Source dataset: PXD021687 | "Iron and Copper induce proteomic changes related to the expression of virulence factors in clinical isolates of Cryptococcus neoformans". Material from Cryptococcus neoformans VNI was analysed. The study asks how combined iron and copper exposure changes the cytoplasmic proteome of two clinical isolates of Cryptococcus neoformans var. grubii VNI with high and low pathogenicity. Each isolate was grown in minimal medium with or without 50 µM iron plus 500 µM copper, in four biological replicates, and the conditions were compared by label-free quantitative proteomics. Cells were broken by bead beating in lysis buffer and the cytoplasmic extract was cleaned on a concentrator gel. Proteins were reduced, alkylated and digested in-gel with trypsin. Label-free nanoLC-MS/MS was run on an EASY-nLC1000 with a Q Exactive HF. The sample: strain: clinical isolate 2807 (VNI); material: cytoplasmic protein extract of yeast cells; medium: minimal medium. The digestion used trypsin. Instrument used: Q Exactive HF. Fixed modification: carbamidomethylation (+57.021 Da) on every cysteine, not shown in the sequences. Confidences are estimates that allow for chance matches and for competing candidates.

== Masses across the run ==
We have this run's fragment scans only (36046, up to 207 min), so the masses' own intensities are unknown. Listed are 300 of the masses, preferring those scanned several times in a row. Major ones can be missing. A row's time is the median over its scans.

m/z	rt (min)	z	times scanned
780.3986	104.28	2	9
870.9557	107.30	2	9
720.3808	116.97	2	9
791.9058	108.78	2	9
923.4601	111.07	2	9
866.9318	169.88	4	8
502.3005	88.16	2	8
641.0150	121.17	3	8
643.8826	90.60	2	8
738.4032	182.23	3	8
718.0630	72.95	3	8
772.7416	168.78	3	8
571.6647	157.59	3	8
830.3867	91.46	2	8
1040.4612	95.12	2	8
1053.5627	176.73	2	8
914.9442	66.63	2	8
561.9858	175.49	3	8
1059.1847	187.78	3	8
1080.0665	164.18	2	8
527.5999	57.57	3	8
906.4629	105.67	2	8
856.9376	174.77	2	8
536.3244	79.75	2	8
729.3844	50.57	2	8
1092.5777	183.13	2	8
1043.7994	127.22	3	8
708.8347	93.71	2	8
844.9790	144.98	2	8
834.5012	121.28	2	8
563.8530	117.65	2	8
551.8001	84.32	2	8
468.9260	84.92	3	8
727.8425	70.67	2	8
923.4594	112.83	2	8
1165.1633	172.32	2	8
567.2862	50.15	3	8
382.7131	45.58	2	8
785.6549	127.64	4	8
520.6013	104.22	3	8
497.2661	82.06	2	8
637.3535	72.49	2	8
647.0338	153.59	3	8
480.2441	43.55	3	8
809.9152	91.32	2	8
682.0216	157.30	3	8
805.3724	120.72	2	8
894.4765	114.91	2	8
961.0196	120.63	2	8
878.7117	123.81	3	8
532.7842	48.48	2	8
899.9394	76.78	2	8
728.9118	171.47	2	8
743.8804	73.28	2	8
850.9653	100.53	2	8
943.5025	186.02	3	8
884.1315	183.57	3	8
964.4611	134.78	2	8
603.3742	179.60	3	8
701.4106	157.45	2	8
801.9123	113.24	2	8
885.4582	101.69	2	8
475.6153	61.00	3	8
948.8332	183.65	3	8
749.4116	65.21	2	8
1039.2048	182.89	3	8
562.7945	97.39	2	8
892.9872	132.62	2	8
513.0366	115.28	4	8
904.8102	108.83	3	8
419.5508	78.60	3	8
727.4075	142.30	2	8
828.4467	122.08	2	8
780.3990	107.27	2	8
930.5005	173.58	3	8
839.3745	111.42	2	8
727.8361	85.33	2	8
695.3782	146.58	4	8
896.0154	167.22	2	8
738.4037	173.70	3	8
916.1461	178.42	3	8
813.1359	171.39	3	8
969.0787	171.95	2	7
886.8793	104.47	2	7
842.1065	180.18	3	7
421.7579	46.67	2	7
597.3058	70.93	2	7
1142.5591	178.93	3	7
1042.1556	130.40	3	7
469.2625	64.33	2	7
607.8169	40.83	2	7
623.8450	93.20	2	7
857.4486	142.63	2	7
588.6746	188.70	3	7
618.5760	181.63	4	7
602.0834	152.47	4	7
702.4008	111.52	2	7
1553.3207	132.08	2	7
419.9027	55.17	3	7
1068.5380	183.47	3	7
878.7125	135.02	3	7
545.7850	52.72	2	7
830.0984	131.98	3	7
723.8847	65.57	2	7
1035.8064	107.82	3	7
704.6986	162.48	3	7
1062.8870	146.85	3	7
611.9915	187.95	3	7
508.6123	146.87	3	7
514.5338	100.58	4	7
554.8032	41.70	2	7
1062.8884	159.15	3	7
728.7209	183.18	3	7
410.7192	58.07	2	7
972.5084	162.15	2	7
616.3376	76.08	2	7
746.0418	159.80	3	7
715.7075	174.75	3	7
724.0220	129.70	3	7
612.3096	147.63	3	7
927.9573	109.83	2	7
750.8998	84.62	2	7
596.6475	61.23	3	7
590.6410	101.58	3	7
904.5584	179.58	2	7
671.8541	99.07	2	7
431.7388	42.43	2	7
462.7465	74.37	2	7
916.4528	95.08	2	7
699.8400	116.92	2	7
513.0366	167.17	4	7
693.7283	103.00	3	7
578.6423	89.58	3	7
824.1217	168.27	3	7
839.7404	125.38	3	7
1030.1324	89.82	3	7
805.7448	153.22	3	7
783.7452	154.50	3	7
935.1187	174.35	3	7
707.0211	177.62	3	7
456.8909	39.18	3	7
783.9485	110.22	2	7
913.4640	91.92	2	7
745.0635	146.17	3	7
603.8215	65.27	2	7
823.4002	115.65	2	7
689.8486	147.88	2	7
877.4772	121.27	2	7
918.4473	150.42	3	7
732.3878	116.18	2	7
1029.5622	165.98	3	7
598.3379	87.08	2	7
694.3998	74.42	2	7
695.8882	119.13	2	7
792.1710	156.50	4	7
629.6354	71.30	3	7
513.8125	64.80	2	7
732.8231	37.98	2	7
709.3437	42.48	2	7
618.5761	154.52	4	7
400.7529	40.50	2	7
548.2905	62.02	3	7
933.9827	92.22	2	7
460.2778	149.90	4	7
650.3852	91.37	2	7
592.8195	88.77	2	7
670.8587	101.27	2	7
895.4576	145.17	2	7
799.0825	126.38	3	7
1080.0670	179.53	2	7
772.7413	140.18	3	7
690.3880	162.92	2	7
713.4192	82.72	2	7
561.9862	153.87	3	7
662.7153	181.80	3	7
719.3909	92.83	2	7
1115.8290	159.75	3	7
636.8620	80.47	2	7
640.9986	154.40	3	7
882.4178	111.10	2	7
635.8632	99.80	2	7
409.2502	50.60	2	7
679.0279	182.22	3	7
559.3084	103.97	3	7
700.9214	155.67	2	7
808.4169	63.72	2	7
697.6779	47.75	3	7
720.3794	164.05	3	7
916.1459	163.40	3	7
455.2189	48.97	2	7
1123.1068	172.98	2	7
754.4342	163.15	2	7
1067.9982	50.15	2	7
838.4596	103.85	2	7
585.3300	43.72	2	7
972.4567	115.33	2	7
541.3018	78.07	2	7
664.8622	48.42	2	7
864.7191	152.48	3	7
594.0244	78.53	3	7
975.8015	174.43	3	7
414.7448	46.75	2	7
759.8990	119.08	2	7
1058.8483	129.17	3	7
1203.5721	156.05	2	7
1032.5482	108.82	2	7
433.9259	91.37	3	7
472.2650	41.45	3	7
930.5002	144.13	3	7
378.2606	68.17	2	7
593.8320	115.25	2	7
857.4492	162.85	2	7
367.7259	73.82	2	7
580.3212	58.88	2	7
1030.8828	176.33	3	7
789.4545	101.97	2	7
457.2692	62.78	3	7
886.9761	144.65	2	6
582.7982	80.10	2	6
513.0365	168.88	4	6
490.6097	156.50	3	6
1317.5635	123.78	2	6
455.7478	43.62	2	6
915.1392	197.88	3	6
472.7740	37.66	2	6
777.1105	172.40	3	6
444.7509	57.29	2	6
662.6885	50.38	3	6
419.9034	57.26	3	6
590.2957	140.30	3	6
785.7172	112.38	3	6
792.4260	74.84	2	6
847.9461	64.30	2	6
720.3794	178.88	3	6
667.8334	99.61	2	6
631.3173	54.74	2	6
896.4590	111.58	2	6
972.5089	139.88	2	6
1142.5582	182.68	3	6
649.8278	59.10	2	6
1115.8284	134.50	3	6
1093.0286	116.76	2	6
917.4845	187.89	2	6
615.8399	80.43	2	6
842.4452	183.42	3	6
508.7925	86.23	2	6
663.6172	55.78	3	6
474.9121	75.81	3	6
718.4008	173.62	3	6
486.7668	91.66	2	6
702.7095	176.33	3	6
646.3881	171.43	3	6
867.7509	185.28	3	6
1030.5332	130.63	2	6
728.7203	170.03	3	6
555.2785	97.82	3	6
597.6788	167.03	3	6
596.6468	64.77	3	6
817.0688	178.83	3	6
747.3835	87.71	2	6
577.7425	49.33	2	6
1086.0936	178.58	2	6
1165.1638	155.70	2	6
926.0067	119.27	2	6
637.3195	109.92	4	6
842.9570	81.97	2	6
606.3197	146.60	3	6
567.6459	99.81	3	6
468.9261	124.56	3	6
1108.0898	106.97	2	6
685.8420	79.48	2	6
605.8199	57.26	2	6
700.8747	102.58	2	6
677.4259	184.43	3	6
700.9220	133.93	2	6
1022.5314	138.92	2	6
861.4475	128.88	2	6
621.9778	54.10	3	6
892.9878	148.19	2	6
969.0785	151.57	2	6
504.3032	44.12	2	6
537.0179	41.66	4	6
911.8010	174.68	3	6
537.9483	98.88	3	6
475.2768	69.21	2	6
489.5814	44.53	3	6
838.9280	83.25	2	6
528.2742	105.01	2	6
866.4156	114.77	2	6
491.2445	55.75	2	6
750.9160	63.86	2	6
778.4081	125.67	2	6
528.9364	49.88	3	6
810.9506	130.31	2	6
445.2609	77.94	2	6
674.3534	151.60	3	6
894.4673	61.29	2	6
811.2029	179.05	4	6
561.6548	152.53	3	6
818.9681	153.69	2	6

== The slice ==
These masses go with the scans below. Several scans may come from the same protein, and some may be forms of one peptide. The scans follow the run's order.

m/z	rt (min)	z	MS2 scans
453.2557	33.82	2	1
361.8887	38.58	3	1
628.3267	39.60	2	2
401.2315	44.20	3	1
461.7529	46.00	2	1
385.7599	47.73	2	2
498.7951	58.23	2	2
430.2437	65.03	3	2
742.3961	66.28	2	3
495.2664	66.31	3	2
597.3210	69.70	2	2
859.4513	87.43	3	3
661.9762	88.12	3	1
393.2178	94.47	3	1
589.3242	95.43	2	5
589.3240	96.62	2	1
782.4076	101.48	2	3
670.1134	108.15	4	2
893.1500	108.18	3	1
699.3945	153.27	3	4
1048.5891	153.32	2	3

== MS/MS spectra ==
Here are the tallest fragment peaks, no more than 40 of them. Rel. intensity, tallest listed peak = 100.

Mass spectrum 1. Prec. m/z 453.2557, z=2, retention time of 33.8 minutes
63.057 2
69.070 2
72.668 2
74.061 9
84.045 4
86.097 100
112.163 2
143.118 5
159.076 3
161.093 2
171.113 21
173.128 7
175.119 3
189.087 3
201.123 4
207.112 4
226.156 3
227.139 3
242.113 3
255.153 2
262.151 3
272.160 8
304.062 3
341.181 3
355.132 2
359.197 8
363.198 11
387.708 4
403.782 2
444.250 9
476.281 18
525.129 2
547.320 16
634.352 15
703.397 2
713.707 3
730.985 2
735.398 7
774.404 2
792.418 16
Top hit: IGTSALTSR (prob. 0.99)
From: Serine hydroxymethyltransferase (CNAG_04601, J9VY95)
Ions assigned: [(74.061, "immonium T"), (86.097, "immonium L/I"), (143.118, "a2"), (159.076, "int GT"), (161.093, "int TS-CO"), (171.113, "b2"), (175.119, "y1"), (189.087, "int TS"), (262.151, "y2"), (272.160, "b3"), (341.181, "b4-H2O"), (363.198, "y3"), (387.708, "y8-H2O^2+"), (444.250, "precursor-H2O^2+"), (476.281, "y4"), (547.320, "y5"), (634.352, "y6"), (735.398, "y7"), (774.404, "y8-H2O"), (792.418, "y8")]

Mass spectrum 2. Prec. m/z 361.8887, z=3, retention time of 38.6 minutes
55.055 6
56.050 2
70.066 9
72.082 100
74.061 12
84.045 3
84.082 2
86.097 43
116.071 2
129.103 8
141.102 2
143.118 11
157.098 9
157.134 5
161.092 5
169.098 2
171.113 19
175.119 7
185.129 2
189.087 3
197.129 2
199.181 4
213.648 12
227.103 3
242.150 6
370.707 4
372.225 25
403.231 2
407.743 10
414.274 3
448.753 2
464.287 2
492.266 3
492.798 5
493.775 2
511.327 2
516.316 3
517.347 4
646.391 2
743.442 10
Top hit: VGLAPETLKR (prob. 0.99)
From: Riboflavin synthase (CNAG_03004, J9VHL7)
Ions assigned: [(70.066, "immonium P"), (72.082, "immonium V"), (74.061, "immonium T"), (84.045, "immonium E-H2O"), (84.082, "immonium K-NH3"), (86.097, "immonium L/I"), (129.103, "a2"), (141.102, "int AP-CO"), (143.118, "int GL-CO"), (157.098, "b2"), (157.134, "int LA-CO"), (169.098, "int AP"), (171.113, "int GL"), (175.119, "y1"), (185.129, "int LA"), (227.103, "int PE"), (242.150, "int GLA"), (372.225, "y6^2+"), (407.743, "y7^2+"), (464.287, "y8^2+"), (492.798, "y9^2+"), (517.347, "y4"), (646.391, "y5"), (743.442, "y6")]

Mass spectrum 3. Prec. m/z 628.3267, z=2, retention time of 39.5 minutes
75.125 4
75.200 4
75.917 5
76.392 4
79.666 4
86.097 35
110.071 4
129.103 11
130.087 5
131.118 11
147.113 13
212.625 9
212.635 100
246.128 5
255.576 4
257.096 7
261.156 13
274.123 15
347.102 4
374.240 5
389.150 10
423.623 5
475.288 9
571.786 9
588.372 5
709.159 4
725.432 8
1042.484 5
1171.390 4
Top hit: ICDAAHITLNK (prob. 0.99)
From: Serine hydroxymethyltransferase (CNAG_04601, J9VY95)
Ions assigned: [(86.097, "immonium L/I"), (110.071, "immonium H"), (129.103, "y1-H2O"), (130.087, "y1-NH3"), (147.113, "y1"), (246.128, "a2"), (261.156, "y2"), (274.123, "b2"), (347.102, "int CDA"), (374.240, "y3"), (389.150, "b3"), (475.288, "y4"), (571.786, "y10^2+"), (588.372, "y5"), (725.432, "y6")]

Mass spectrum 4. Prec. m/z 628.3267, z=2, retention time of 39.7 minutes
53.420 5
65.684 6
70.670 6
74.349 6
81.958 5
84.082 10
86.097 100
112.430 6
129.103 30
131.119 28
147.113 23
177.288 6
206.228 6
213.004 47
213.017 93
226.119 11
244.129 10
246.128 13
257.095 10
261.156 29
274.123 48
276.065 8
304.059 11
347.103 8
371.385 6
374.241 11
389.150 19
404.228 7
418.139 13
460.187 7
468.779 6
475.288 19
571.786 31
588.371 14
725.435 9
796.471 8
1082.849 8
Same precursor as scan 3 and at about the same time. Recurring here: scan 3's b3, y1, y2, y3, y4, y5, y6 and y10^2+.
Top hit: ICDAAHITLNK (prob. 0.99)
From: Serine hydroxymethyltransferase (CNAG_04601, J9VY95)
Ions assigned: [(84.082, "immonium K-NH3"), (86.097, "immonium L/I"), (129.103, "y1-H2O"), (147.113, "y1"), (244.129, "y2-NH3"), (246.128, "a2"), (261.156, "y2"), (274.123, "b2"), (276.065, "int CD"), (347.103, "int CDA"), (374.241, "y3"), (389.150, "b3"), (418.139, "int CDAA"), (460.187, "b4"), (475.288, "y4"), (571.786, "y10^2+"), (588.371, "y5"), (725.435, "y6"), (796.471, "y7")]

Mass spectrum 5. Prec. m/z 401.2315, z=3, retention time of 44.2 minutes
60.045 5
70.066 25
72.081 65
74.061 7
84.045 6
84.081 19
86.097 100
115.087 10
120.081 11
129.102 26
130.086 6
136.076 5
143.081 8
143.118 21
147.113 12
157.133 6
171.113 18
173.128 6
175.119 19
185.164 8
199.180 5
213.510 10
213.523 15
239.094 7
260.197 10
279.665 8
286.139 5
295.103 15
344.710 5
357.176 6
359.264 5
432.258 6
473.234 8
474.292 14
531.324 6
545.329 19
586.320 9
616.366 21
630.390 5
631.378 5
Top hit: not identified

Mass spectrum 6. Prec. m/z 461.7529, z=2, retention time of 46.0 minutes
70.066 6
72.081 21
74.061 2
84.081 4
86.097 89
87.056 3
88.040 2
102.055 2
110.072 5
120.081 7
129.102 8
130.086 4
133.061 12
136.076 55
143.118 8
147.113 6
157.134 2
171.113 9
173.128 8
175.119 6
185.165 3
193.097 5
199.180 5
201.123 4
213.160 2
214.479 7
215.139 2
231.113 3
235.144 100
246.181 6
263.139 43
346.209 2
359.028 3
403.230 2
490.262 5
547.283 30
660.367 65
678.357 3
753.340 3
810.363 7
Top hit: YVLGSVER (prob. 0.80)
From: Riboflavin synthase (CNAG_03004, J9VHL7), if the peptide is right
Ions assigned: [(72.081, "immonium V"), (86.097, "immonium L/I"), (102.055, "immonium E"), (136.076, "immonium Y"), (143.118, "int LG-CO"), (171.113, "int LG"), (175.119, "y1"), (185.165, "int VL-CO"), (213.160, "int VL"), (235.144, "a2"), (263.139, "b2"), (403.230, "y3"), (490.262, "y4"), (547.283, "y5"), (660.367, "y6")]

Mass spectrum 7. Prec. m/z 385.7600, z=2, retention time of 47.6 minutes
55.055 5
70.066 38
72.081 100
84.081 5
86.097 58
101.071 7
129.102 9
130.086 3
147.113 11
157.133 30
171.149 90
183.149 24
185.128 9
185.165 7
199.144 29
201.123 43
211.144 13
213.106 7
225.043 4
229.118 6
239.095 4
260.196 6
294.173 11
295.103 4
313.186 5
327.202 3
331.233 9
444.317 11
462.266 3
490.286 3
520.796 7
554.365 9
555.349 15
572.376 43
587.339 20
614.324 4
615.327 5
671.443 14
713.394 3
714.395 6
Top hit: VVQIALK (prob. 0.99)
From: Serine hydroxymethyltransferase (CNAG_04601, J9VY95)
Ions assigned: [(72.081, "immonium V"), (84.081, "immonium K-NH3"), (86.097, "immonium L/I"), (101.071, "immonium Q"), (129.102, "y1-H2O"), (130.086, "y1-NH3"), (147.113, "y1"), (157.133, "int IA-CO"), (171.149, "a2"), (185.128, "int IA"), (199.144, "b2"), (260.196, "y2"), (313.186, "int QIA"), (327.202, "b3"), (331.233, "y3"), (444.317, "y4"), (555.349, "y5-NH3"), (572.376, "y5"), (671.443, "y6")]

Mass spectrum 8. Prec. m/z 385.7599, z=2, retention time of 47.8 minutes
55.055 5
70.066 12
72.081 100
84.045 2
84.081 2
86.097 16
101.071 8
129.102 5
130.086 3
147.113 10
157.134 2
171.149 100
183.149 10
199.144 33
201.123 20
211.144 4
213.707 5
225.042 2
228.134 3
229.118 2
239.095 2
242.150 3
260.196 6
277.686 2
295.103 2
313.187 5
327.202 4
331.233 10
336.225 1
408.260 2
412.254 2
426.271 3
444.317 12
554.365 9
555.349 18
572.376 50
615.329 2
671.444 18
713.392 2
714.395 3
Same precursor as scan 7 and at about the same time. Recurring here: that scan's b2, b3, y1, y2, y3, y4, y5 and y6.
Top hit: VVQIALK (prob. 0.99)
From: Serine hydroxymethyltransferase (CNAG_04601, J9VY95)
Ions assigned: [(72.081, "immonium V"), (84.045, "immonium Q-NH3"), (84.081, "immonium K-NH3"), (86.097, "immonium L/I"), (101.071, "immonium Q"), (129.102, "y1-H2O"), (130.086, "y1-NH3"), (147.113, "y1"), (171.149, "a2"), (199.144, "b2"), (228.134, "int VQ"), (242.150, "int QI"), (260.196, "y2"), (313.187, "int QIA"), (327.202, "b3"), (331.233, "y3"), (336.225, "y6^2+"), (412.254, "int VQIA"), (426.271, "int QIAL"), (444.317, "y4"), (555.349, "y5-NH3"), (572.376, "y5"), (671.444, "y6")]

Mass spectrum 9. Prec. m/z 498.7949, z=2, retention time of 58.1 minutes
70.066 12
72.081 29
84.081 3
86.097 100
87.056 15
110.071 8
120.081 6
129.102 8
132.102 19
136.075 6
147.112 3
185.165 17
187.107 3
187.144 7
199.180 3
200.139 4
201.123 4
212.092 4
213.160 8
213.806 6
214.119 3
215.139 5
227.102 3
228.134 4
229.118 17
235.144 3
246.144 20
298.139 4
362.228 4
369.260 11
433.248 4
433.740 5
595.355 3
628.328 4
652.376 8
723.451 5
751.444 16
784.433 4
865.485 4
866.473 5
Top hit: IVRPEGVNL (prob. 0.99)
From: Serine hydroxymethyltransferase (CNAG_04601, J9VY95)
Ions assigned: [(70.066, "immonium P"), (72.081, "immonium V"), (86.097, "immonium L/I"), (87.056, "immonium N"), (132.102, "y1"), (185.165, "a2"), (213.160, "b2"), (214.119, "int VN"), (227.102, "int PE"), (228.134, "y2-H2O"), (229.118, "y2-NH3"), (246.144, "y2"), (369.260, "b3"), (433.248, "b8^2+"), (433.740, "y8-NH3^2+"), (595.355, "b5"), (628.328, "y6"), (652.376, "b6"), (723.451, "a7"), (751.444, "b7"), (784.433, "y7"), (865.485, "b8"), (866.473, "y8-NH3")]

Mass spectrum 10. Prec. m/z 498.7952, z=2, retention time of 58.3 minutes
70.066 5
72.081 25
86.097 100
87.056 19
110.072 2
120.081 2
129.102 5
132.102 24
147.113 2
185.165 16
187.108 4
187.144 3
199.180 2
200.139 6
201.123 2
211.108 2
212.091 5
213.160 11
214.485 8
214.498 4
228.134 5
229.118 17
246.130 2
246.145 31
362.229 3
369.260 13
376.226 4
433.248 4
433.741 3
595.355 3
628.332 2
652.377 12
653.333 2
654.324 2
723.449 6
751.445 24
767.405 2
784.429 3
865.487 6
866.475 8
The same precursor as scan 9 and at about the same time. Recurring here: that scan's b6, b7, b8, b8^2+, y1, y2, y6 and y7.
Top hit: IVRPEGVNL (prob. 0.99)
From: Serine hydroxymethyltransferase (CNAG_04601, J9VY95)
Ions assigned: [(70.066, "immonium P"), (72.081, "immonium V"), (86.097, "immonium L/I"), (87.056, "immonium N"), (132.102, "y1"), (185.165, "a2"), (213.160, "b2"), (228.134, "y2-H2O"), (229.118, "y2-NH3"), (246.145, "y2"), (369.260, "b3"), (376.226, "b7^2+"), (433.248, "b8^2+"), (433.741, "y8-NH3^2+"), (595.355, "b5"), (628.332, "y6"), (652.377, "b6"), (723.449, "a7"), (751.445, "b7"), (767.405, "y7-NH3"), (784.429, "y7"), (865.487, "b8"), (866.475, "y8-NH3")]

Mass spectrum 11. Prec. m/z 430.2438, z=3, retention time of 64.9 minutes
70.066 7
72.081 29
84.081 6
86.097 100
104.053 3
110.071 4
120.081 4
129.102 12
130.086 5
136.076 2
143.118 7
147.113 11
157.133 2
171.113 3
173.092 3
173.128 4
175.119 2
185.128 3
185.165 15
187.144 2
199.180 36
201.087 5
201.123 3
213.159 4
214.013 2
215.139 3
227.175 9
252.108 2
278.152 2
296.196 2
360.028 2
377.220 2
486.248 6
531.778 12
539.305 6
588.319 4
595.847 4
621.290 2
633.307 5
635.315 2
Top hit: LIAELKEDVMK (prob. 0.99)
From: Serine hydroxymethyltransferase (CNAG_04601, J9VY95)
Ions assigned: [(72.081, "immonium V"), (84.081, "immonium K-NH3"), (86.097, "immonium L/I"), (104.053, "immonium M"), (129.102, "y1-H2O"), (130.086, "y1-NH3"), (147.113, "y1"), (157.133, "int IA-CO"), (173.092, "int AE-CO"), (185.128, "int IA"), (199.180, "a2"), (201.087, "int AE"), (227.175, "b2"), (278.152, "y2"), (377.220, "y3"), (531.778, "y9^2+"), (588.319, "y10^2+"), (621.290, "y5")]

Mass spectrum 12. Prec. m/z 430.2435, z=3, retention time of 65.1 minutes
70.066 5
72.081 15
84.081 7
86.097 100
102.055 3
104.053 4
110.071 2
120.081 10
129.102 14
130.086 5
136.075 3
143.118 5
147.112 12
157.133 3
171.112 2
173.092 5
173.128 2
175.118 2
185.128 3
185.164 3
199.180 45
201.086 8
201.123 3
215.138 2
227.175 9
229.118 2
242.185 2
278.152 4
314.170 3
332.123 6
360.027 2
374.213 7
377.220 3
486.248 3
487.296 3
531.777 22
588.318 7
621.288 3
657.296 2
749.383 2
Same precursor as scan 11 and at about the same time. Recurring here: scan 11's b2, y1, y2, y3, y5, y9^2+ and y10^2+.
Top hit: LIAELKEDVMK (prob. 0.99)
From: Serine hydroxymethyltransferase (CNAG_04601, J9VY95)
Ions assigned: [(72.081, "immonium V"), (84.081, "immonium K-NH3"), (86.097, "immonium L/I"), (102.055, "immonium E"), (104.053, "immonium M"), (129.102, "y1-H2O"), (130.086, "y1-NH3"), (147.112, "y1"), (157.133, "int IA-CO"), (173.092, "int AE-CO"), (185.128, "int IA"), (199.180, "a2"), (201.086, "int AE"), (227.175, "b2"), (242.185, "int LK"), (278.152, "y2"), (314.170, "int IAE"), (377.220, "y3"), (531.777, "y9^2+"), (588.318, "y10^2+"), (621.288, "y5"), (749.383, "y6")]

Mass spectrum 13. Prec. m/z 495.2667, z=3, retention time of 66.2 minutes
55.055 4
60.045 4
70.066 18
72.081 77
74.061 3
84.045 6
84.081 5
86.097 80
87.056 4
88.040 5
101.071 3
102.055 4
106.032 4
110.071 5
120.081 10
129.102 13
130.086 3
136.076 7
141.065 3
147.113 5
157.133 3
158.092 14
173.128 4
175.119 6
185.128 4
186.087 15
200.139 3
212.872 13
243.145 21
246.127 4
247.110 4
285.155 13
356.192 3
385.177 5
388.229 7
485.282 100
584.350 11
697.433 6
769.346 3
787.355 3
Top hit: NAVAGDTSALVPGGVR (prob. 0.99)
From: Serine hydroxymethyltransferase (CNAG_04601, J9VY95)
Ions assigned: [(60.045, "immonium S"), (70.066, "immonium P"), (72.081, "immonium V"), (74.061, "immonium T"), (86.097, "immonium L/I"), (87.056, "a1"), (88.040, "immonium D"), (157.133, "int AL-CO"), (158.092, "a2"), (175.119, "y1"), (185.128, "int AL"), (186.087, "b2"), (243.145, "y5^2+"), (285.155, "b3"), (356.192, "b4"), (388.229, "y4"), (485.282, "y5"), (584.350, "y6"), (697.433, "y7"), (769.346, "b9-H2O"), (787.355, "b9")]

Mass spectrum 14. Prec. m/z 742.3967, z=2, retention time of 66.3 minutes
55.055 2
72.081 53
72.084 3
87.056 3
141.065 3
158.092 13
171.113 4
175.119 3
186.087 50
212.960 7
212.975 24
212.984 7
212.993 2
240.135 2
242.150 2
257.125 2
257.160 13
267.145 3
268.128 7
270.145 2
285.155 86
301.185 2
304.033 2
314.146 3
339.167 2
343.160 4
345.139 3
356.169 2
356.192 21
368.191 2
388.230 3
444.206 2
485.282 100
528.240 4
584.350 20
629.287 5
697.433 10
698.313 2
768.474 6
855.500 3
The same neutral mass as scan 13, at another charge and at about the same time. Recurring here: that scan's b2, b3, b4, y1, y4, y5, y6 and y7.
Top hit: NAVAGDTSALVPGGVR (prob. 0.99)
From: Serine hydroxymethyltransferase (CNAG_04601, J9VY95)
Ions assigned: [(72.081, "immonium V"), (87.056, "a1"), (158.092, "a2"), (171.113, "int AV"), (175.119, "y1"), (186.087, "b2"), (242.150, "int AVA"), (257.160, "a3"), (267.145, "b3-H2O"), (268.128, "b3-NH3"), (285.155, "b3"), (339.167, "b4-NH3"), (343.160, "int VAGD"), (345.139, "int AGDT"), (356.192, "b4"), (388.230, "y4"), (485.282, "y5"), (528.240, "b6"), (584.350, "y6"), (629.287, "b7"), (697.433, "y7"), (698.313, "b8-H2O"), (768.474, "y8"), (855.500, "y9")]

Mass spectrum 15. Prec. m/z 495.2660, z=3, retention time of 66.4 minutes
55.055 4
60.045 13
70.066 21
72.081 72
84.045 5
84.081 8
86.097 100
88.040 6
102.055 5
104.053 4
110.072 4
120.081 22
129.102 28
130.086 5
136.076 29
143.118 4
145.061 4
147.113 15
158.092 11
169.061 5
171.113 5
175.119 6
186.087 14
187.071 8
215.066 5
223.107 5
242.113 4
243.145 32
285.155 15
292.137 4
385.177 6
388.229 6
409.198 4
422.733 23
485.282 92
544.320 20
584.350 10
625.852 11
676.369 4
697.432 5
Same precursor as scan 13 and at about the same time. The peaks in common include that scan's b2, b3, y1, y4, y5, y5^2+, y6 and y7.
Top hit: NAVAGDTSALVPGGVR (prob. 0.90)
From: Serine hydroxymethyltransferase (CNAG_04601, J9VY95)
Ions assigned: [(60.045, "immonium S"), (70.066, "immonium P"), (72.081, "immonium V"), (86.097, "immonium L/I"), (88.040, "immonium D"), (143.118, "int AV-CO"), (158.092, "a2"), (169.061, "b2-NH3"), (171.113, "int AV"), (175.119, "y1"), (186.087, "b2"), (243.145, "y5^2+"), (285.155, "b3"), (388.229, "y4"), (485.282, "y5"), (584.350, "y6"), (676.369, "y15-H2O^2+"), (697.432, "y7")]

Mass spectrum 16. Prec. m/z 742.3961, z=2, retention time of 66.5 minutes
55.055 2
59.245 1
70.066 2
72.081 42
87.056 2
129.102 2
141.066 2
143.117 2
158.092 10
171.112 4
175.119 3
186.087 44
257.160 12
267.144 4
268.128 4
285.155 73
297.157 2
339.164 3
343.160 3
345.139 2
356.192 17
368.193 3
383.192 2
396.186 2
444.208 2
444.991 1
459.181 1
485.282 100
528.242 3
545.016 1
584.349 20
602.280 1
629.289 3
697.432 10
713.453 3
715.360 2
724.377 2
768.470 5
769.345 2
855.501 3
Same neutral mass as scan 13, in a different charge state and at about the same time. The peaks in common include scan 13's b2, b3, b4, y1, y5, y6 and y7.
Top hit: NAVAGDTSALVPGGVR (prob. 0.99)
From: Serine hydroxymethyltransferase (CNAG_04601, J9VY95)
Ions assigned: [(70.066, "immonium P"), (72.081, "immonium V"), (87.056, "a1"), (143.117, "int AV-CO"), (158.092, "a2"), (171.112, "int AV"), (175.119, "y1"), (186.087, "b2"), (257.160, "a3"), (267.144, "b3-H2O"), (268.128, "b3-NH3"), (285.155, "b3"), (339.164, "b4-NH3"), (343.160, "int VAGD"), (345.139, "int AGDT"), (356.192, "b4"), (396.186, "b5-NH3"), (485.282, "y5"), (528.242, "b6"), (584.349, "y6"), (629.289, "b7"), (697.432, "y7"), (768.470, "y8"), (769.345, "b9-H2O"), (855.501, "y9")]

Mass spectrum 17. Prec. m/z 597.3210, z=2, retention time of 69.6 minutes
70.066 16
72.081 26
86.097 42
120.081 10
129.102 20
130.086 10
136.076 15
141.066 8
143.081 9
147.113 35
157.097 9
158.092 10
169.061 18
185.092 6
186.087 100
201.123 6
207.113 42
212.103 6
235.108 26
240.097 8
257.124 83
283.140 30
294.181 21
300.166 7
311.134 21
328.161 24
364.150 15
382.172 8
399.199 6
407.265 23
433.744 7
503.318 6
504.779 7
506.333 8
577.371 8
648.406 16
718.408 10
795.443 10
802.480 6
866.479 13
Top hit: ANAAAM(ox)AAVLFK (prob. 0.99)
From: Serine hydroxymethyltransferase (CNAG_04601, J9VY95)
Ions assigned: [(72.081, "immonium V"), (86.097, "immonium L/I"), (120.081, "immonium F"), (129.102, "y1-H2O"), (130.086, "y1-NH3"), (143.081, "int AA"), (147.113, "y1"), (158.092, "a2"), (169.061, "b2-NH3"), (186.087, "b2"), (240.097, "b3-NH3"), (257.124, "b3"), (294.181, "y2"), (300.166, "a4"), (311.134, "b4-NH3"), (328.161, "b4"), (382.172, "b5-NH3"), (399.199, "b5"), (407.265, "y3"), (433.744, "y8^2+"), (504.779, "y10^2+"), (506.333, "y4"), (577.371, "y5"), (648.406, "y6"), (795.443, "y7"), (802.480, "y8-CH4SO"), (866.479, "y8")]

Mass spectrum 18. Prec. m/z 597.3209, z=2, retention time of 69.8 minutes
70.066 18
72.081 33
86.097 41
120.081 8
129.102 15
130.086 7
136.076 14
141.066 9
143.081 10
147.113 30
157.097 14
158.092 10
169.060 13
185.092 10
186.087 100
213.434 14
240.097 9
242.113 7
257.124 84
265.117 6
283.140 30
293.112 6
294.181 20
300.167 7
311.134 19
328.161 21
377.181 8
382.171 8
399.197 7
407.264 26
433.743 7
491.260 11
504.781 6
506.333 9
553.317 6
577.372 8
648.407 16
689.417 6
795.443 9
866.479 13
The same precursor as scan 17 and at about the same time. Shared peaks include that scan's y3, y4, y5, y6, y7, y8, y8^2+ and y10^2+.
Top hit: ANAAAM(ox)AAVLFK (prob. 0.99)
From: Serine hydroxymethyltransferase (CNAG_04601, J9VY95)
Ions assigned: [(72.081, "immonium V"), (86.097, "immonium L/I"), (120.081, "immonium F"), (129.102, "y1-H2O"), (130.086, "y1-NH3"), (143.081, "int AA"), (147.113, "y1"), (158.092, "a2"), (169.060, "b2-NH3"), (186.087, "b2"), (240.097, "b3-NH3"), (257.124, "b3"), (294.181, "y2"), (300.167, "a4"), (311.134, "b4-NH3"), (328.161, "b4"), (382.171, "b5-NH3"), (399.197, "b5"), (407.264, "y3"), (433.743, "y8^2+"), (504.781, "y10^2+"), (506.333, "y4"), (577.372, "y5"), (648.407, "y6"), (795.443, "y7"), (866.479, "y8")]

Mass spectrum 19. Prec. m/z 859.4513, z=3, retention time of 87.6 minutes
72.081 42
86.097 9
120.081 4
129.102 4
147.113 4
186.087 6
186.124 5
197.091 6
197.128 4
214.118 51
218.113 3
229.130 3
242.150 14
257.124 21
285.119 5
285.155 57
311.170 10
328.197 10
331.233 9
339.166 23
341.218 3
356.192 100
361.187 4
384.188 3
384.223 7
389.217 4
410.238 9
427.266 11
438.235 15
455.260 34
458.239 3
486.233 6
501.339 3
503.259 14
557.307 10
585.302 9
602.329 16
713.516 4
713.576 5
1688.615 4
Top hit: VNAAVFPACQGGPHNNTIAGVAVALK (prob. 0.90)
From: Serine hydroxymethyltransferase (CNAG_04601, J9VY95)
Ions assigned: [(72.081, "immonium V"), (86.097, "immonium L/I"), (120.081, "immonium F"), (129.102, "y1-H2O"), (147.113, "y1"), (186.087, "int NA"), (186.124, "a2"), (197.091, "b2-NH3"), (214.118, "b2"), (242.150, "int AAV"), (257.124, "int NAA"), (285.155, "b3"), (328.197, "a4"), (331.233, "y3"), (339.166, "b4-NH3"), (341.218, "int IAGV"), (356.192, "b4"), (389.217, "int AAVF"), (427.266, "a5"), (438.235, "b5-NH3"), (455.260, "b5"), (501.339, "y5"), (585.302, "b6-NH3"), (602.329, "b6")]

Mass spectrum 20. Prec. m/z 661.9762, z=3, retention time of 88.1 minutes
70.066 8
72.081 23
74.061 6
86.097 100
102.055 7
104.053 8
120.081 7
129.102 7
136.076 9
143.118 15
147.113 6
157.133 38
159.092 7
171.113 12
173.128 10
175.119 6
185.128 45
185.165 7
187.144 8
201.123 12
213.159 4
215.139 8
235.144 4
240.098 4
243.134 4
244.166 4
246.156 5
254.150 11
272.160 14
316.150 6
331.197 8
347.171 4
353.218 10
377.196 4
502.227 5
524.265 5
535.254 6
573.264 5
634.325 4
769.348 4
Top hit: none found

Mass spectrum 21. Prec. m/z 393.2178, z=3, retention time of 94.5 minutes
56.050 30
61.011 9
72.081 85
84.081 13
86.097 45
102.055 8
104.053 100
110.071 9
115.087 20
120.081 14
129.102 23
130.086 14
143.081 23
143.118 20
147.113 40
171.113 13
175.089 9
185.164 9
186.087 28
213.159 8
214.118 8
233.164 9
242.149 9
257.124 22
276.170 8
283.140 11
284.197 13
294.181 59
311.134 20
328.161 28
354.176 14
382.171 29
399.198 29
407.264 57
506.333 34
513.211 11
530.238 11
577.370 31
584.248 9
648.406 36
Relative to scan 18, the neutral mass is about 16.00 Da lighter. The peaks in common include scan 18's b4, b5, y1, y2, y3, y4, y5 and y6.
Top hit: ANAAAMAAVLFK (prob. 0.99)
From: Serine hydroxymethyltransferase (CNAG_04601, J9VY95)
Ions assigned: [(72.081, "immonium V"), (84.081, "immonium K-NH3"), (86.097, "immonium L/I"), (104.053, "immonium M"), (115.087, "int AA-CO"), (120.081, "immonium F"), (129.102, "y1-H2O"), (130.086, "y1-NH3"), (143.081, "int AA"), (143.118, "int AV-CO"), (147.113, "y1"), (171.113, "int AV"), (185.164, "int VL-CO"), (186.087, "b2"), (213.159, "int VL"), (214.118, "int AAA"), (242.149, "int AAV"), (257.124, "b3"), (276.170, "y2-H2O"), (284.197, "int AVL"), (294.181, "y2"), (311.134, "b4-NH3"), (328.161, "b4"), (382.171, "b5-NH3"), (399.198, "b5"), (407.264, "y3"), (506.333, "y4"), (513.211, "b6-NH3"), (530.238, "b6"), (577.370, "y5"), (584.248, "b7-NH3"), (648.406, "y6")]

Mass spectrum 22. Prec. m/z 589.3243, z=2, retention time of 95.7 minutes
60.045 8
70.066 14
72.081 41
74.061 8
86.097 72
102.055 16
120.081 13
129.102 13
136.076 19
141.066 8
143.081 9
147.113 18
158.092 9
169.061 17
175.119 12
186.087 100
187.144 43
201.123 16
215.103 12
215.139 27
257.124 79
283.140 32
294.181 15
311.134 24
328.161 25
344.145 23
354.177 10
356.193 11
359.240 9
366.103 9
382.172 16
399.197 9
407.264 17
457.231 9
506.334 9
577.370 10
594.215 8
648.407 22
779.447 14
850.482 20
The same neutral mass as scan 21, in a different charge state. Recurring here: scan 21's b4, b5, y1, y2, y3, y4, y5 and y6.
Top hit: ANAAAMAAVLFK (prob. 0.99)
From: Serine hydroxymethyltransferase (CNAG_04601, J9VY95)
Ions assigned: [(72.081, "immonium V"), (86.097, "immonium L/I"), (120.081, "immonium F"), (129.102, "y1-H2O"), (143.081, "int AA"), (147.113, "y1"), (158.092, "a2"), (169.061, "b2-NH3"), (186.087, "b2"), (257.124, "b3"), (294.181, "y2"), (311.134, "b4-NH3"), (328.161, "b4"), (382.172, "b5-NH3"), (399.197, "b5"), (407.264, "y3"), (506.334, "y4"), (577.370, "y5"), (648.407, "y6"), (779.447, "y7"), (850.482, "y8")]

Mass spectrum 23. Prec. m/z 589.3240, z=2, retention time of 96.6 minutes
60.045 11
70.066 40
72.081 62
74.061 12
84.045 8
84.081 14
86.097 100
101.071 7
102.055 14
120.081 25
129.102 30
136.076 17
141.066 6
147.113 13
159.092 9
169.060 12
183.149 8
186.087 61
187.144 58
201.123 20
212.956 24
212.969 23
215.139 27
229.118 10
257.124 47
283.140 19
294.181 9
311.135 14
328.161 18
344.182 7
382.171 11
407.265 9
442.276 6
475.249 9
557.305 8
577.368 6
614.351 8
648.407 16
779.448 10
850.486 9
Same precursor as scan 22. Shared peaks include scan 22's b4, y1, y2, y3, y5, y6, y7 and y8.
Top hit: ANAAAMAAVLFK (prob. 0.99)
From: Serine hydroxymethyltransferase (CNAG_04601, J9VY95)
Ions assigned: [(72.081, "immonium V"), (84.081, "immonium K-NH3"), (86.097, "immonium L/I"), (120.081, "immonium F"), (129.102, "y1-H2O"), (147.113, "y1"), (169.060, "b2-NH3"), (186.087, "b2"), (257.124, "b3"), (294.181, "y2"), (311.135, "b4-NH3"), (328.161, "b4"), (382.171, "b5-NH3"), (407.265, "y3"), (577.368, "y5"), (648.407, "y6"), (779.448, "y7"), (850.486, "y8")]

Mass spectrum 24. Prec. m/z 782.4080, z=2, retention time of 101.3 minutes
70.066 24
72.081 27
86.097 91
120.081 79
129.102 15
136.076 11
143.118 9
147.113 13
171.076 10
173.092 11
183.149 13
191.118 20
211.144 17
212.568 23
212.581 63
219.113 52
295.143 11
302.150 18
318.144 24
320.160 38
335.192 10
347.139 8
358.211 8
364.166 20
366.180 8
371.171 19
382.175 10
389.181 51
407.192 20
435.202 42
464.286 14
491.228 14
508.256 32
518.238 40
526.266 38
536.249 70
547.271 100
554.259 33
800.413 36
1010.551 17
Top hit: FATSFPLPGVPDTSK (prob. 0.99)
From: Serine hydroxymethyltransferase (CNAG_04601, J9VY95)
Ions assigned: [(70.066, "immonium P"), (72.081, "immonium V"), (86.097, "immonium L/I"), (120.081, "immonium F"), (129.102, "y1-H2O"), (147.113, "y1"), (173.092, "int AT"), (183.149, "int PL-CO"), (191.118, "a2"), (211.144, "int PL"), (219.113, "b2"), (302.150, "b3-H2O"), (320.160, "b3"), (335.192, "y3"), (358.211, "int FPL"), (389.181, "b4-H2O"), (407.192, "b4"), (464.286, "int PLPGV"), (526.266, "a5"), (536.249, "b5-H2O"), (547.271, "y5"), (554.259, "b5"), (800.413, "y8"), (1010.551, "y10")]

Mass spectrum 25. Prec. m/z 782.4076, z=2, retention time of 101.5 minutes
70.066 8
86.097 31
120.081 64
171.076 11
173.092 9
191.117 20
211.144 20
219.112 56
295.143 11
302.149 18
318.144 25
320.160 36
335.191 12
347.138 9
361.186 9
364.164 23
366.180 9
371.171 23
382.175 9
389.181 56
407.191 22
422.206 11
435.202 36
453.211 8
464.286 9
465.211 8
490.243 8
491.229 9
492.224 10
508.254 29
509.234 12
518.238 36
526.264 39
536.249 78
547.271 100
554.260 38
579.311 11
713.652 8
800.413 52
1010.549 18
Same precursor as scan 24 and at about the same time. Shared peaks include scan 24's b2, b3, b4, b5, y3, y5, y8 and y10.
Top hit: FATSFPLPGVPDTSK (prob. 0.99)
From: Serine hydroxymethyltransferase (CNAG_04601, J9VY95)
Ions assigned: [(70.066, "immonium P"), (86.097, "immonium L/I"), (120.081, "immonium F"), (173.092, "int AT"), (191.117, "a2"), (211.144, "int PL"), (219.112, "b2"), (302.149, "b3-H2O"), (320.160, "b3"), (335.191, "y3"), (389.181, "b4-H2O"), (407.191, "b4"), (464.286, "int PLPGV"), (526.264, "a5"), (536.249, "b5-H2O"), (547.271, "y5"), (554.260, "b5"), (579.311, "y11^2+"), (800.413, "y8"), (1010.549, "y10")]

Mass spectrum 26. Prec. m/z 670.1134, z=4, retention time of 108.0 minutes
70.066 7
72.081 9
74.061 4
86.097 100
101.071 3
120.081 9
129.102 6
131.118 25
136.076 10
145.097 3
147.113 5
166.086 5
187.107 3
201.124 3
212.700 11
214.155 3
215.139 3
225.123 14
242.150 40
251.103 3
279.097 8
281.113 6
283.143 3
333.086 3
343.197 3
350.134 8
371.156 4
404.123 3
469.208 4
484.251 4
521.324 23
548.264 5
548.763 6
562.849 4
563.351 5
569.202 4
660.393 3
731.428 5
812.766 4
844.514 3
Top hit: LQTDGTENHLILWDLRPIGLTGSK (prob. 0.60)
From: Serine hydroxymethyltransferase (CNAG_04601, J9VY95), if the peptide is right
Ions assigned: [(70.066, "immonium P"), (74.061, "y1^2+"), (86.097, "immonium L/I"), (101.071, "immonium Q"), (129.102, "y1-H2O"), (147.113, "y1"), (214.155, "a2"), (215.139, "int LT"), (225.123, "b2-NH3"), (242.150, "b2"), (343.197, "b3"), (521.324, "y10^2+"), (812.766, "y22^3+")]
Probable co-eluting peptide: YDAFLASEALIK (2+, m/z 670.86): b2 279.097, b3 350.134, y6 660.393, y7 731.428, y8 844.514

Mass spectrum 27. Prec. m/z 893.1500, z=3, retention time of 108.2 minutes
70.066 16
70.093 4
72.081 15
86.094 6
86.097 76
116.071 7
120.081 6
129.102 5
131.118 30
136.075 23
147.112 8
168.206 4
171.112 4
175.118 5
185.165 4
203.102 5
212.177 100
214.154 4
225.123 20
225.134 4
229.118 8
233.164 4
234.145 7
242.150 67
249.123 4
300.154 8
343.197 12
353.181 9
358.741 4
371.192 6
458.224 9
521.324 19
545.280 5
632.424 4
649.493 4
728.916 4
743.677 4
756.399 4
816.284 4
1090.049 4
Top hit: LQTDGTENHLILWDLRPIGLTGSK (prob. 0.90)
From: Serine hydroxymethyltransferase (CNAG_04601, J9VY95)
Ions assigned: [(70.066, "immonium P"), (86.097, "immonium L/I"), (129.102, "y1-H2O"), (147.112, "y1"), (171.112, "int IG"), (214.154, "a2"), (225.123, "b2-NH3"), (229.118, "int DL"), (234.145, "y2"), (242.150, "b2"), (343.197, "b3"), (458.224, "b4"), (521.324, "y10^2+")]

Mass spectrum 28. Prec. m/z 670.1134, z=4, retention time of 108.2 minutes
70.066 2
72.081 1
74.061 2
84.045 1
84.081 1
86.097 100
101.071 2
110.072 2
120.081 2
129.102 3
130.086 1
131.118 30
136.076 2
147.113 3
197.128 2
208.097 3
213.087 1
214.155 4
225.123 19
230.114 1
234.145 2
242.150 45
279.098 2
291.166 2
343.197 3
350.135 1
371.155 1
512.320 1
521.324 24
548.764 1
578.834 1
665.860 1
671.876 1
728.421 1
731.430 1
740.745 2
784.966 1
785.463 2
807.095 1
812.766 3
The same neutral mass as scan 27, in a different charge state and at about the same time. Recurring here: that scan's b2, b3, y1, y2 and y10^2+.
Top hit: LQTDGTENHLILWDLRPIGLTGSK (prob. 0.90)
From: Serine hydroxymethyltransferase (CNAG_04601, J9VY95)
Ions assigned: [(70.066, "immonium P"), (74.061, "y1^2+"), (84.045, "immonium E-H2O"), (84.081, "immonium K-NH3"), (86.097, "immonium L/I"), (101.071, "immonium Q"), (110.072, "immonium H"), (129.102, "y1-H2O"), (130.086, "y1-NH3"), (147.113, "y1"), (214.155, "a2"), (225.123, "b2-NH3"), (230.114, "int QT"), (234.145, "y2"), (242.150, "b2"), (291.166, "y3"), (343.197, "b3"), (512.320, "y10-H2O^2+"), (521.324, "y10^2+"), (578.834, "y11^2+"), (665.860, "precursor-NH3^4+"), (671.876, "y12^2+"), (728.421, "y13^2+"), (740.745, "y20^3+"), (784.966, "y14^2+"), (785.463, "y14^2+ isotope"), (812.766, "y22^3+")]

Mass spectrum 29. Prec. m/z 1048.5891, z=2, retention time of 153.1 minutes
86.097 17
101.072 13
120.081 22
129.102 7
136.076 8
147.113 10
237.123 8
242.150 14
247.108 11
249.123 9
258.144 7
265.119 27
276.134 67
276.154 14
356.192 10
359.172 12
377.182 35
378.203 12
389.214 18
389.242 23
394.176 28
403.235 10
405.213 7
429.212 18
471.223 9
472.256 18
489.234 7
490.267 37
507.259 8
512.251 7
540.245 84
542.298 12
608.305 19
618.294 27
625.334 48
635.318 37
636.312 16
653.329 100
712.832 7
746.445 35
Top hit: YTFQLPATTTLLPFIIEK (prob. 0.90)
From: Riboflavin synthase (CNAG_03004, J9VHL7)
Ions assigned: [(86.097, "immonium L/I"), (101.072, "immonium Q"), (120.081, "immonium F"), (129.102, "y1-H2O"), (136.076, "immonium Y"), (147.113, "y1"), (237.123, "a2"), (242.150, "int QL"), (247.108, "b2-H2O"), (249.123, "int TF"), (258.144, "y2-H2O"), (265.119, "b2"), (276.134, "int FQ"), (276.154, "y2"), (359.172, "int TFQ-H2O"), (377.182, "int TFQ"), (389.242, "y3"), (394.176, "b3-H2O"), (490.267, "int TFQL"), (512.251, "a4"), (540.245, "b4"), (625.334, "a5"), (635.318, "b5-H2O"), (653.329, "b5"), (746.445, "y6")]

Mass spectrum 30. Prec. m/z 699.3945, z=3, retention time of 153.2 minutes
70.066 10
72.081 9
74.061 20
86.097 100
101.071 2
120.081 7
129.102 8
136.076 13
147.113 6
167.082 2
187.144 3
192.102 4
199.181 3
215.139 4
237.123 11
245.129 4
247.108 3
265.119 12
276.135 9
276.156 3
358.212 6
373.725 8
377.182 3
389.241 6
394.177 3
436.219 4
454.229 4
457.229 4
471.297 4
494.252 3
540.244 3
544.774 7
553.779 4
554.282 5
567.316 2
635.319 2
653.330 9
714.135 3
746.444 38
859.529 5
The same neutral mass as scan 29, in a different charge state and at about the same time. The peaks in common include that scan's b2, b4, b5, y1, y2, y3 and y6.
Top hit: YTFQLPATTTLLPFIIEK (prob. 0.90)
From: Riboflavin synthase (CNAG_03004, J9VHL7)
Ions assigned: [(70.066, "immonium P"), (74.061, "y1^2+"), (86.097, "immonium L/I"), (101.071, "immonium Q"), (120.081, "immonium F"), (129.102, "y1-H2O"), (136.076, "immonium Y"), (147.113, "y1"), (187.144, "int TL-CO"), (215.139, "int TL"), (237.123, "a2"), (245.129, "int PF"), (247.108, "b2-H2O"), (265.119, "b2"), (276.135, "int FQ"), (276.156, "y2"), (358.212, "int LPF"), (373.725, "y6^2+"), (377.182, "int TFQ"), (389.241, "y3"), (394.177, "b3-H2O"), (471.297, "int LLPF"), (540.244, "b4"), (635.319, "b5-H2O"), (653.330, "b5"), (746.444, "y6"), (859.529, "y7")]

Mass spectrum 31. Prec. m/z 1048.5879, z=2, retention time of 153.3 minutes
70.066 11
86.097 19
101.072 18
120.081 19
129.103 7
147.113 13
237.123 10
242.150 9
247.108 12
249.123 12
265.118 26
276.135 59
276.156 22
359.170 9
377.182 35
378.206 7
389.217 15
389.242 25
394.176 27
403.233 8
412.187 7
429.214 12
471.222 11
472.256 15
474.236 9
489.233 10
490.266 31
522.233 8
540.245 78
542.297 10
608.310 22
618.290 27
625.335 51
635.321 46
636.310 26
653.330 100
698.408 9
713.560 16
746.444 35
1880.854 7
Same neutral mass as scan 30, at another charge and at about the same time. Recurring here: scan 30's b2, b4, b5, y1, y2, y3 and y6.
Top hit: YTFQLPATTTLLPFIIEK (prob. 0.90)
From: Riboflavin synthase (CNAG_03004, J9VHL7)
Ions assigned: [(70.066, "immonium P"), (86.097, "immonium L/I"), (101.072, "immonium Q"), (120.081, "immonium F"), (129.103, "y1-H2O"), (147.113, "y1"), (237.123, "a2"), (242.150, "int QL"), (247.108, "b2-H2O"), (249.123, "int TF"), (265.118, "b2"), (276.135, "int FQ"), (276.156, "y2"), (359.170, "int TFQ-H2O"), (377.182, "int TFQ"), (389.217, "int FQL"), (389.242, "y3"), (394.176, "b3-H2O"), (412.187, "b3"), (490.266, "int TFQL"), (522.233, "b4-H2O"), (540.245, "b4"), (625.335, "a5"), (635.321, "b5-H2O"), (653.330, "b5"), (746.444, "y6")]

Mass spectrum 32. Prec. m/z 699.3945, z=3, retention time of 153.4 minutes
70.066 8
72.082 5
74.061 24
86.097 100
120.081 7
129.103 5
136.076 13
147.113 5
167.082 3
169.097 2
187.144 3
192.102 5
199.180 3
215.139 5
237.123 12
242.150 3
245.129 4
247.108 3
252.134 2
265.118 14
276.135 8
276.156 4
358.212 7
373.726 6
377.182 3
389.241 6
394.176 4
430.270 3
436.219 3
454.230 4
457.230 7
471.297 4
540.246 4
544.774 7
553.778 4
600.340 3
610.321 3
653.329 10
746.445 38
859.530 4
Same precursor as scan 30 and at about the same time. Recurring here: scan 30's b5, y1, y1^2+, y2, y3, y6, y6^2+ and y7.
Top hit: YTFQLPATTTLLPFIIEK (prob. 0.90)
From: Riboflavin synthase (CNAG_03004, J9VHL7)
Ions assigned: [(70.066, "immonium P"), (74.061, "y1^2+"), (86.097, "immonium L/I"), (120.081, "immonium F"), (129.103, "y1-H2O"), (136.076, "immonium Y"), (147.113, "y1"), (169.097, "int PA"), (187.144, "int TL-CO"), (215.139, "int TL"), (237.123, "a2"), (242.150, "int QL"), (245.129, "int PF"), (247.108, "b2-H2O"), (265.118, "b2"), (276.135, "int FQ"), (276.156, "y2"), (358.212, "int LPF"), (373.726, "y6^2+"), (377.182, "int TFQ"), (389.241, "y3"), (394.176, "b3-H2O"), (430.270, "y7^2+"), (471.297, "int LLPF"), (540.246, "b4"), (600.340, "int PFIIE"), (653.329, "b5"), (746.445, "y6"), (859.530, "y7")]

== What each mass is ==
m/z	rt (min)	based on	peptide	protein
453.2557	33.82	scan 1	IGTSALTSR	Serine hydroxymethyltransferase (J9VY95)
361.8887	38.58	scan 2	VGLAPETLKR	Riboflavin synthase (J9VHL7)
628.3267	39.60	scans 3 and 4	ICDAAHITLNK	Serine hydroxymethyltransferase (J9VY95)
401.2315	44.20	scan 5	no label	-
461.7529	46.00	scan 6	YVLGSVER (uncertain)	Riboflavin synthase (J9VHL7), if the peptide is right
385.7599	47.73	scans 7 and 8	VVQIALK	Serine hydroxymethyltransferase (J9VY95)
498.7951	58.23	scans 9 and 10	IVRPEGVNL	Serine hydroxymethyltransferase (J9VY95)
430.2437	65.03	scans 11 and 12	LIAELKEDVMK	Serine hydroxymethyltransferase (J9VY95)
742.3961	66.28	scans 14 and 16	NAVAGDTSALVPGGVR	Serine hydroxymethyltransferase (J9VY95)
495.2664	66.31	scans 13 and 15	NAVAGDTSALVPGGVR	Serine hydroxymethyltransferase (J9VY95)
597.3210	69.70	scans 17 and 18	ANAAAM(ox)AAVLFK	Serine hydroxymethyltransferase (J9VY95)
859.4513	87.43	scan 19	VNAAVFPACQGGPHNNTIAGVAVALK	Serine hydroxymethyltransferase (J9VY95)
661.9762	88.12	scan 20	no label	-
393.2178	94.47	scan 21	ANAAAMAAVLFK	Serine hydroxymethyltransferase (J9VY95)
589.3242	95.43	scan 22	ANAAAMAAVLFK	Serine hydroxymethyltransferase (J9VY95)
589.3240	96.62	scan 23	ANAAAMAAVLFK	Serine hydroxymethyltransferase (J9VY95)
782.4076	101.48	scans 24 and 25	FATSFPLPGVPDTSK	Serine hydroxymethyltransferase (J9VY95)
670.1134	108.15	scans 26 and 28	LQTDGTENHLILWDLRPIGLTGSK	Serine hydroxymethyltransferase (J9VY95)
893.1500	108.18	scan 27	LQTDGTENHLILWDLRPIGLTGSK	Serine hydroxymethyltransferase (J9VY95)
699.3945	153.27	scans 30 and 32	YTFQLPATTTLLPFIIEK	Riboflavin synthase (J9VHL7)
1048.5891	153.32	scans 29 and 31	YTFQLPATTTLLPFIIEK	Riboflavin synthase (J9VHL7)

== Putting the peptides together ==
- Scans 1, 3, 4, 7, 8, 9, 10, 11, 12, 13, 14, 15, 16, 17, 18, 19, 21, 22, 23, 24, 25, 27 and 28: 10 peptides of Serine hydroxymethyltransferase (CNAG_04601, J9VY95). These scans cover residues 296-321, 337-348, 353-376, 380-415, 432-438 and 465-499 of its 499 residues. Scan 26 may belong here too.
- Scans 2, 29, 30, 31 and 32: 2 peptides of Riboflavin synthase (CNAG_03004, J9VHL7). These scans cover residues 63-72 and 123-140 of its 220 residues. Scan 6 may belong here too.